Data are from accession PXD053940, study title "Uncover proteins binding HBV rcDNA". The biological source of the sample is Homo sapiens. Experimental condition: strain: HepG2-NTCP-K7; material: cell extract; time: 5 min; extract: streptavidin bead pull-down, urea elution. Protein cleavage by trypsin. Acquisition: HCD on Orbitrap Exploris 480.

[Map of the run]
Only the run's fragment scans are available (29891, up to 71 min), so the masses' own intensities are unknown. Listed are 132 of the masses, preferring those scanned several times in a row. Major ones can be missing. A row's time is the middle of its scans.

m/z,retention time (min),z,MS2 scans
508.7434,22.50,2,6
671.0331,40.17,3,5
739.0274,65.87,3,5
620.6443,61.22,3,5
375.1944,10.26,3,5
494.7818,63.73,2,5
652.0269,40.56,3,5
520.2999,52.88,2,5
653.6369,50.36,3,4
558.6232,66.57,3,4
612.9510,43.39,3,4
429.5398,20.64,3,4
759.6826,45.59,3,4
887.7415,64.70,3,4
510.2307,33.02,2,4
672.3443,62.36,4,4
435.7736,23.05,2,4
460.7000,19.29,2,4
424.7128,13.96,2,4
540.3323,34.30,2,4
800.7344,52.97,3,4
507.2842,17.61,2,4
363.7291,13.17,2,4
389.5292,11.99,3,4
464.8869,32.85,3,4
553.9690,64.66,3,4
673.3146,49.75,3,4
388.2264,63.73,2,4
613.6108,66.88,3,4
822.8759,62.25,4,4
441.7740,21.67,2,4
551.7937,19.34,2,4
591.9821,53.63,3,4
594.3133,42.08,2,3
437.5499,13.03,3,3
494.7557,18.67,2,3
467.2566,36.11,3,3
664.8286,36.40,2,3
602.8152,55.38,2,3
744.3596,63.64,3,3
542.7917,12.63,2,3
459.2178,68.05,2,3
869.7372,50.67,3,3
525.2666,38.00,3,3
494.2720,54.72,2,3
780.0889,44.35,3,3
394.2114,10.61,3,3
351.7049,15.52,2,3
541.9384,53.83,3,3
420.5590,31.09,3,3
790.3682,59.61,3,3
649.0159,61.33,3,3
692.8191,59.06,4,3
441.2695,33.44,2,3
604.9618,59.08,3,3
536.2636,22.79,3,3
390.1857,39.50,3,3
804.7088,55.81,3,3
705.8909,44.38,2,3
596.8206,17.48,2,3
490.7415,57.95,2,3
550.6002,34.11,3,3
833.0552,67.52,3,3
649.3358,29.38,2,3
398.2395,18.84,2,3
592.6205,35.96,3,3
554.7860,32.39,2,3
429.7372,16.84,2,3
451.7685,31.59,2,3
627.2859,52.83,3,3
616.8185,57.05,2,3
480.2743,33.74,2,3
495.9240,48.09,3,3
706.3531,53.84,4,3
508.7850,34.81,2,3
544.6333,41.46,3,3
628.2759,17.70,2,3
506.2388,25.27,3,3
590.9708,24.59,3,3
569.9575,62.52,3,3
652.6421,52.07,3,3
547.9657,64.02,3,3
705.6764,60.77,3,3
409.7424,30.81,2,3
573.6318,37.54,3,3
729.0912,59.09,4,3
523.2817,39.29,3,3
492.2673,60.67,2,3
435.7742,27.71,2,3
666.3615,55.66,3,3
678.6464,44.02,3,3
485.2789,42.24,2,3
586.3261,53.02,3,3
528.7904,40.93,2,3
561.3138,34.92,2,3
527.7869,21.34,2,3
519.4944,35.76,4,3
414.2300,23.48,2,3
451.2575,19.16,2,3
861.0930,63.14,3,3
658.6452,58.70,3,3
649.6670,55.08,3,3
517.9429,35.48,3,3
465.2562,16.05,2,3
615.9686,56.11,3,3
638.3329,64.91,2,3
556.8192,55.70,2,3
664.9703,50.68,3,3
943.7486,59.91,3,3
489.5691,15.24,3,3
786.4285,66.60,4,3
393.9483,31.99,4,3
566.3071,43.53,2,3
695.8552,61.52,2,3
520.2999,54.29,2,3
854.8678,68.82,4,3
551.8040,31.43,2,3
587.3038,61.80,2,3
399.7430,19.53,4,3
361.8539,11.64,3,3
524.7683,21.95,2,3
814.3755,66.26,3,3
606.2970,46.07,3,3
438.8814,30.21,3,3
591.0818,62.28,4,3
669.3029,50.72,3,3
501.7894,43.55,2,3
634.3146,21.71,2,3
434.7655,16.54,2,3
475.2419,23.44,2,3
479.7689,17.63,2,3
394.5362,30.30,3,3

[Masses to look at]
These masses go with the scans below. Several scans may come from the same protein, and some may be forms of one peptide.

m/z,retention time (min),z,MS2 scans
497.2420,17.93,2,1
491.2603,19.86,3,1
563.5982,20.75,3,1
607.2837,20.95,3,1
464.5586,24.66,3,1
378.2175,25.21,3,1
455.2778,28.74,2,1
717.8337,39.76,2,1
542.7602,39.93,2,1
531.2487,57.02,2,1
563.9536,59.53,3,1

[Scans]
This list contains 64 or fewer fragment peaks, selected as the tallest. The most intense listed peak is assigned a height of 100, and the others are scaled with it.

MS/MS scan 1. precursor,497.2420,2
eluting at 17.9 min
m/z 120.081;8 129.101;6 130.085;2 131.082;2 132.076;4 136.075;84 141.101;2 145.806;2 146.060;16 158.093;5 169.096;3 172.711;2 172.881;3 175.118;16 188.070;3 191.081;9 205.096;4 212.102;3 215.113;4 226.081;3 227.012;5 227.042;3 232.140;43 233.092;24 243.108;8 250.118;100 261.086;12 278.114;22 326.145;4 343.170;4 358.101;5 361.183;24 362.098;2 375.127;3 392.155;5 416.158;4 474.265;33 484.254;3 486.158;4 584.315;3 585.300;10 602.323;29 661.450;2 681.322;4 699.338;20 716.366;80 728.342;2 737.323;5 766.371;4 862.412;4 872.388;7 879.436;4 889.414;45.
Top hit: NYNQLEGR (0.99)
Assignments: 175.12 = y1, 232.14 = y2, 361.18 = y3, 474.27 = y4, 602.32 = y5, 716.37 = y6, 879.44 = y7, 278.11 = b2, 392.16 = b3, 158.09 = y1-NH3, 215.11 = y2-NH3, 343.17 = y3-H2O, 584.32 = y5-H2O, 585.30 = y5-NH3, 699.34 = y6-NH3, 261.09 = b2-NH3, 375.13 = b3-NH3, 250.12 = a2, 243.11 = NQ internal, 136.08 = imm(Y)

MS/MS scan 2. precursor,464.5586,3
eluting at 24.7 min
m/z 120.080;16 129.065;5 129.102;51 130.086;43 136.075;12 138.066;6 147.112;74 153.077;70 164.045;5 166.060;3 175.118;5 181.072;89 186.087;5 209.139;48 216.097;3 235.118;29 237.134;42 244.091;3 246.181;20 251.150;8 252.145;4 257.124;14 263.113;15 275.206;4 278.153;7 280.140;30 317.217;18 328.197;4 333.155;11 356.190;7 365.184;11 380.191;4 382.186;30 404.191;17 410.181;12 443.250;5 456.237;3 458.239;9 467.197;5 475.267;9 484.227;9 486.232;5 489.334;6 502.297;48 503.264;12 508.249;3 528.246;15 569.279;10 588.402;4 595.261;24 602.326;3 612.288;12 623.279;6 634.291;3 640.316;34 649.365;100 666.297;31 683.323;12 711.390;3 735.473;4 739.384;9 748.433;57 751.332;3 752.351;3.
Top hit: IHEQDQLYSMK (0.99)
Assignments: 147.11 = y1, 278.15 = y2, 365.18 = y3, 528.25 = y4, 251.15 = b2, 380.19 = b3, 508.25 = b4, 623.28 = b5, 751.33 = b6, 129.10 = y1-H2O, 130.09 = y1-NH3, 136.08 = imm(Y)

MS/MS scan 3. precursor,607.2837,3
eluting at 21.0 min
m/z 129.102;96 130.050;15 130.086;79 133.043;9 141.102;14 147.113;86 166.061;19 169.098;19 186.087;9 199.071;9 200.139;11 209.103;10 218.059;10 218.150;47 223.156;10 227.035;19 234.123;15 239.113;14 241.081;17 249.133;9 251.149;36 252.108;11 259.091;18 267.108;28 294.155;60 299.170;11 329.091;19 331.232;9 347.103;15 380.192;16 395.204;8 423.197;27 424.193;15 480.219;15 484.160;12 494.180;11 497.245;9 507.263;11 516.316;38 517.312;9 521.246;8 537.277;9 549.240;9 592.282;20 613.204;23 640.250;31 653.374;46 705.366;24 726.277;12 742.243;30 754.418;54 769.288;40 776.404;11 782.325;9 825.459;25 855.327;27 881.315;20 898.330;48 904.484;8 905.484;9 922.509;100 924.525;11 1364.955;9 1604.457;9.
Top hit: (carb)-IHEGC(cam)EEPATHNALAK (0.60)
Assignments: 147.11 = y1, 218.15 = y2, 331.23 = y3, 516.32 = y5, 653.37 = y6, 754.42 = y7, 825.46 = y8, 922.51 = y9, 294.16 = b2, 423.20 = b3, 480.22 = b4, 640.25 = b5, 769.29 = b6, 898.33 = b7, 130.09 = y1-NH3, 200.14 = y2-H2O, 904.48 = y9-H2O, 905.48 = y9-NH3, 129.10 = a1, 395.20 = a3, 141.10 = PA-CO internal, 169.10 = PA internal, 186.09 = NA internal, 218.06 = GC(cam) internal, 239.11 = TH internal, 241.08 = EE-H2O internal, 252.11 = HN internal, 259.09 = EE internal, 267.11 = HE internal, 299.17 = NAL internal, 329.09 = EGC(cam)-H2O internal, 347.10 = EGC(cam) internal, 424.19 = ATHN internal, 484.16 = HEGC(cam) internal, 521.25 = PATHN internal, 592.28 = PATHNA internal, 133.04 = imm(C(cam))

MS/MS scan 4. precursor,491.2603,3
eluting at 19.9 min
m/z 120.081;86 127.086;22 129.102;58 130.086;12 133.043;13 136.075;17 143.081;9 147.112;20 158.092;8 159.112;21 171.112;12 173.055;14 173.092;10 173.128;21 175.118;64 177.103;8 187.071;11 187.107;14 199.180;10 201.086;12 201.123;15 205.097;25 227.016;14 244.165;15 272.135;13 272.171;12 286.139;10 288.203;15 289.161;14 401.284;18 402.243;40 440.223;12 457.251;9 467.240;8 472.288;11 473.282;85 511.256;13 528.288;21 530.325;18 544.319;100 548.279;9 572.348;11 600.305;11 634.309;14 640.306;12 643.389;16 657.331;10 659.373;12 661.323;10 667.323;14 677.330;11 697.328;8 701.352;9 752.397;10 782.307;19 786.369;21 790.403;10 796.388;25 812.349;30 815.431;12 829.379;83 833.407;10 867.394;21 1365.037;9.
Top hit: (carb)-REKAEGDVAALNR (0.45); or REK(carb)AEGDVAALNR (0.40)
These differ only in where the modification sits.
Assignments (best match): 175.12 = y1, 289.16 = y2, 402.24 = y3, 473.28 = y4, 544.32 = y5, 643.39 = y6, 815.43 = y8, 457.25 = b3, 528.29 = b4, 657.33 = b5, 829.38 = b7, 158.09 = y1-NH3, 272.14 = y2-NH3, 440.22 = b3-NH3, 511.26 = b4-NH3, 640.31 = b5-NH3, 697.33 = b6-NH3, 812.35 = b7-NH3, 143.08 = AA internal, 171.11 = VA internal, 173.06 = GD internal, 173.09 = AE-CO internal, 187.07 = EG internal, 201.09 = AE internal, 286.14 = DVA internal

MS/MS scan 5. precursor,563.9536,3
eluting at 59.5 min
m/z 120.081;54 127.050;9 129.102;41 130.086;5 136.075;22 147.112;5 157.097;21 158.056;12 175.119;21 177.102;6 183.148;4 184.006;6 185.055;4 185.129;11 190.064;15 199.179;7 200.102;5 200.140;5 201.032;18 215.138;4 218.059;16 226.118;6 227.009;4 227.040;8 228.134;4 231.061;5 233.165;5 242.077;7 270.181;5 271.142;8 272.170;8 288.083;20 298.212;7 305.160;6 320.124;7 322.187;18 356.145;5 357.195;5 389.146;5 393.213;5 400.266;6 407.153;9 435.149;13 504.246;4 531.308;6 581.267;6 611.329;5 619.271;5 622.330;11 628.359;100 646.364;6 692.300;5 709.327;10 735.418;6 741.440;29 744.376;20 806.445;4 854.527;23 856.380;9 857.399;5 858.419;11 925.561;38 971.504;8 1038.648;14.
Top hit: GC(cam)DDGFIALLPMKPR (0.99)
Assignments: 175.12 = y1, 272.17 = y2, 400.27 = y3, 531.31 = y4, 628.36 = y5, 741.44 = y6, 854.53 = y7, 925.56 = y8, 1038.65 = y9, 218.06 = b2, 611.33 = y5-NH3, 190.06 = a2, 185.13 = IA internal, 231.06 = DD internal, 288.08 = DDG internal, 298.21 = IAL internal, 320.12 = DGF internal, 357.20 = PMK internal, 435.15 = DDGF internal, 120.08 = imm(F)

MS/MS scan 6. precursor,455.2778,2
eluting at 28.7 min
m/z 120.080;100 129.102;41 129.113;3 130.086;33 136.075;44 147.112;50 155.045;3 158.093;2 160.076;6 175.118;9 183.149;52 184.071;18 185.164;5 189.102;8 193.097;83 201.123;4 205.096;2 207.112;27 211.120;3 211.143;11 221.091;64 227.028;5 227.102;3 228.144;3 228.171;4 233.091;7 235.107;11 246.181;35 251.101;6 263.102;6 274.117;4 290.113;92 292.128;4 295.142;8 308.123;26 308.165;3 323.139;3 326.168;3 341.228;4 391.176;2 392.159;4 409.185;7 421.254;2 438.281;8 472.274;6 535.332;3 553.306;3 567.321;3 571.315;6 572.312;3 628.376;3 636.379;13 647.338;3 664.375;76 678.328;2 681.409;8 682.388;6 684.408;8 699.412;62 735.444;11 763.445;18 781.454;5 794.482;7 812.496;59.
Top hit: PLARPEVK (0.99)
Assignments: 147.11 = y1, 246.18 = y2, 472.27 = y4, 628.38 = y5, 699.41 = y6, 812.50 = y7, 211.14 = b2, 438.28 = b4, 535.33 = b5, 664.38 = b6, 763.45 = b7, 129.10 = y1-H2O, 130.09 = y1-NH3, 228.17 = y2-H2O, 681.41 = y6-H2O, 682.39 = y6-NH3, 794.48 = y7-H2O, 421.25 = b4-NH3, 183.15 = a2, 636.38 = a6, 735.44 = a7, 326.17 = PEV internal, 341.23 = LAR internal, 129.11 = imm(R)

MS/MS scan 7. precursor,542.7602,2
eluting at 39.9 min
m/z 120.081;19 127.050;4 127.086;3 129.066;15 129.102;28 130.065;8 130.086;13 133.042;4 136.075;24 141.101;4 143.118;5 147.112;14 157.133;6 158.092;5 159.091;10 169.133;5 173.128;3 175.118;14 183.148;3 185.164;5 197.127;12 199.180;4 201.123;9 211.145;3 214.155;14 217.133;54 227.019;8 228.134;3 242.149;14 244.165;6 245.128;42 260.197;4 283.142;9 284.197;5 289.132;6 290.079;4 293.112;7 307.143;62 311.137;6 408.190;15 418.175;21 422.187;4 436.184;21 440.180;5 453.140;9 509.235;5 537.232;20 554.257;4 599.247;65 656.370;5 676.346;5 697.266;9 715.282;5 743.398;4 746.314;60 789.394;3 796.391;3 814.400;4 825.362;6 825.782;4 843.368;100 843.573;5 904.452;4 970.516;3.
Top hit: GAIPFYEC(cam)K (0.99)
Assignments: 147.11 = y1, 307.14 = y2, 436.18 = y3, 599.25 = y4, 746.31 = y5, 843.37 = y6, 422.19 = y6²⁺, 129.07 = b2, 242.15 = b3, 129.10 = y1-H2O, 130.09 = y1-NH3, 289.13 = y2-H2O, 418.18 = y3-H2O, 825.36 = y6-H2O, 214.16 = a3, 183.15 = IP-CO internal, 211.15 = IP internal, 217.13 = PF-CO internal, 245.13 = PF internal, 283.14 = FY-CO internal, 290.08 = EC(cam) internal, 293.11 = YE internal, 311.14 = FY internal, 408.19 = PFY internal, 440.18 = FYE internal, 453.14 = YEC(cam) internal, 537.23 = PFYE internal, 697.27 = PFYEC(cam) internal, 120.08 = imm(F), 133.04 = imm(C(cam)), 136.08 = imm(Y)

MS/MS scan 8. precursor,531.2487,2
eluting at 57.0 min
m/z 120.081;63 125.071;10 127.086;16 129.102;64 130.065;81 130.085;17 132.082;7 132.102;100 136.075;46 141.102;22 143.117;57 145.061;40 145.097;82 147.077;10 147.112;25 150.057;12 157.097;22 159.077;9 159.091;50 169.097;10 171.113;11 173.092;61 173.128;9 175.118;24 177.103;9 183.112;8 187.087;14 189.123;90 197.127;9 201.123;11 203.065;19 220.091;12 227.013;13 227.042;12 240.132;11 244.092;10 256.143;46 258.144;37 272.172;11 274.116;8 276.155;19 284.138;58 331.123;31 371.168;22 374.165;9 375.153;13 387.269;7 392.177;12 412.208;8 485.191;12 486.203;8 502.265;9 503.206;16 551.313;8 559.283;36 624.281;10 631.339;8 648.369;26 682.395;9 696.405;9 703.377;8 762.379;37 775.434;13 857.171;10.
Top hit: TASDQPWSGL (0.99)
Assignments: 132.10 = y1, 189.12 = y2, 276.16 = y3, 559.28 = y5, 173.09 = b2, 375.15 = b4, 503.21 = b5, 171.11 = y2-H2O, 258.14 = y3-H2O, 485.19 = b5-H2O, 145.10 = a2, 331.12 = SDQ internal, 371.17 = PWS internal, 159.09 = imm(W)

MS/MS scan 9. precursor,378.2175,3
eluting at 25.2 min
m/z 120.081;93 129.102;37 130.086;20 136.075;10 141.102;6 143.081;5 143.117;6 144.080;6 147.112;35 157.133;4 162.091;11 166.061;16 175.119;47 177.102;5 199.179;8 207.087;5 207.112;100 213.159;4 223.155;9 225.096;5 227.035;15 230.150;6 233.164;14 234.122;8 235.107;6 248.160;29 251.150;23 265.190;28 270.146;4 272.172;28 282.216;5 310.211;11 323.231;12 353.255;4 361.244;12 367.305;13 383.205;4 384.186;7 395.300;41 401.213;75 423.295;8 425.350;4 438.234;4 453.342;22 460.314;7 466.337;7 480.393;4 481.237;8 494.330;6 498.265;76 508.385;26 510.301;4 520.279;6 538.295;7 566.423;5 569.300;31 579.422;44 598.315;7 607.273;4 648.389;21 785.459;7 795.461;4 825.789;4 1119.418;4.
Top hit: SFIHSTVLTK (0.99)
Assignments: 147.11 = y1, 248.16 = y2, 361.24 = y3, 460.31 = y4, 648.39 = y6, 785.46 = y7, 235.11 = b2, 129.10 = y1-H2O, 130.09 = y1-NH3, 230.15 = y2-H2O, 234.12 = b4-H2O²⁺, 207.11 = a2, 120.08 = imm(F)

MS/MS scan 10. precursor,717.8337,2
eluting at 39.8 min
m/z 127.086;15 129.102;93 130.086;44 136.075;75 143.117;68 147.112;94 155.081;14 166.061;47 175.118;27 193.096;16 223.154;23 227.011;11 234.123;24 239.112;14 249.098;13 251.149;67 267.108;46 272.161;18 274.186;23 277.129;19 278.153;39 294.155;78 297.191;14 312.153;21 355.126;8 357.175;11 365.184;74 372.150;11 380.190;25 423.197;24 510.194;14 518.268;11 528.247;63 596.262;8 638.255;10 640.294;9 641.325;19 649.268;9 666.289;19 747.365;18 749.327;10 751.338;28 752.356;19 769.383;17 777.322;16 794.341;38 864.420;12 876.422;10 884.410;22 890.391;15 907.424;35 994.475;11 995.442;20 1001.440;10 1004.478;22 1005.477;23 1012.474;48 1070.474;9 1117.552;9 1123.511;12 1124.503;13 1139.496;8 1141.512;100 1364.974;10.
Compared with scan 2, this peptide measures about 43.00 Da heavier. The peaks in common include scan 2's y1, y2, y3 and y4. Moved by the same mass: scan 2's b2 to 294.16, b3 to 423.20, b5 to 666.29, b6 to 794.34.
Top hit: (carb)-IHEQDQLYSMK (0.80)
Assignments: 147.11 = y1, 278.15 = y2, 365.18 = y3, 528.25 = y4, 641.33 = y5, 769.38 = y6, 884.41 = y7, 1012.47 = y8, 1141.51 = y9, 294.16 = b2, 423.20 = b3, 666.29 = b5, 794.34 = b6, 907.42 = b7, 1070.47 = b8, 130.09 = y1-NH3, 752.36 = y6-NH3, 994.48 = y8-H2O, 995.44 = y8-NH3, 1123.51 = y9-H2O, 1124.50 = y9-NH3, 777.32 = b6-NH3, 890.39 = b7-NH3, 1139.50 = b9-H2O, 129.10 = a1, 239.11 = HE-CO internal, 249.10 = HE-H2O internal, 267.11 = HE internal, 357.18 = DQL internal, 372.15 = QDQ internal, 510.19 = HEQD internal, 136.08 = imm(Y)

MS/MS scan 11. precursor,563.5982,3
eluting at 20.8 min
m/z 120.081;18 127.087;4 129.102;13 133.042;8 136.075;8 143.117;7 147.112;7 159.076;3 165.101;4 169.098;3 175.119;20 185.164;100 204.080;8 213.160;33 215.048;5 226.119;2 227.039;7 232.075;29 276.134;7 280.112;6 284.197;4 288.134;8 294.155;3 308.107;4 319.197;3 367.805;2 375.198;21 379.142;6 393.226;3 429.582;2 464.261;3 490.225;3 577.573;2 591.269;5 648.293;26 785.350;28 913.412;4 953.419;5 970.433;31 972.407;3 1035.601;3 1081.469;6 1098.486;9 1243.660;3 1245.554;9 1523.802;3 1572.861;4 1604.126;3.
Top hit: LVAC(cam)FQGQHGTDAER (0.99)
Assignments: 175.12 = y1, 375.20 = y3, 490.23 = y4, 591.27 = y5, 648.29 = y6, 785.35 = y7, 913.41 = y8, 970.43 = y9, 1098.49 = y10, 1245.55 = y11, 213.16 = b2, 284.20 = b3, 185.16 = a2, 159.08 = GT internal, 204.08 = AC(cam)-CO internal, 232.08 = AC(cam) internal, 276.13 = FQ internal, 280.11 = C(cam)F-CO internal, 308.11 = C(cam)F internal, 379.14 = AC(cam)F internal, 120.08 = imm(F), 133.04 = imm(C(cam))

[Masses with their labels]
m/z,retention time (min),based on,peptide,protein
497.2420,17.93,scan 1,NYNQLEGR,SPTBN1
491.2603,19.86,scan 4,(carb)-REKAEGDVAALNR (site uncertain),TPM4
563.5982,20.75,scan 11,LVAC(cam)FQGQHGTDAER,ARHGAP17
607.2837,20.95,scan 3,(carb)-IHEGC(cam)EEPATHNALAK (uncertain),"CLTC, if the peptide is right"
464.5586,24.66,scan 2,IHEQDQLYSMK,PEG3
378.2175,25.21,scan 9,SFIHSTVLTK,PEG3
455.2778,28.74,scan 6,PLARPEVK,SAMHD1
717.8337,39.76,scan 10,(carb)-IHEQDQLYSMK (uncertain),"PEG3, if the peptide is right"
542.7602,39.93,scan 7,GAIPFYEC(cam)K,PEG3
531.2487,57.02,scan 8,TASDQPWSGL,SPTBN1 (or a close relative)
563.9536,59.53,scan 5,GC(cam)DDGFIALLPMKPR,PEG3

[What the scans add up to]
- Scans 1 and 8: 2 peptides of Isoform 2 of Spectrin beta chain, non-erythrocytic 1 (SPTBN1, Q01082-3). These scans cover residues 24-31 and 2146-2155 of its 2155 residues. 1 of the peptides could also come from a close relative.
- Scans 2, 5, 7 and 9: 4 peptides of Paternally-expressed gene 3 protein (PEG3, Q9GZU2). These scans cover residues 1184-1209, 1327-1335 and 1340-1349 of its 1588 residues. Scan 10 may belong here too.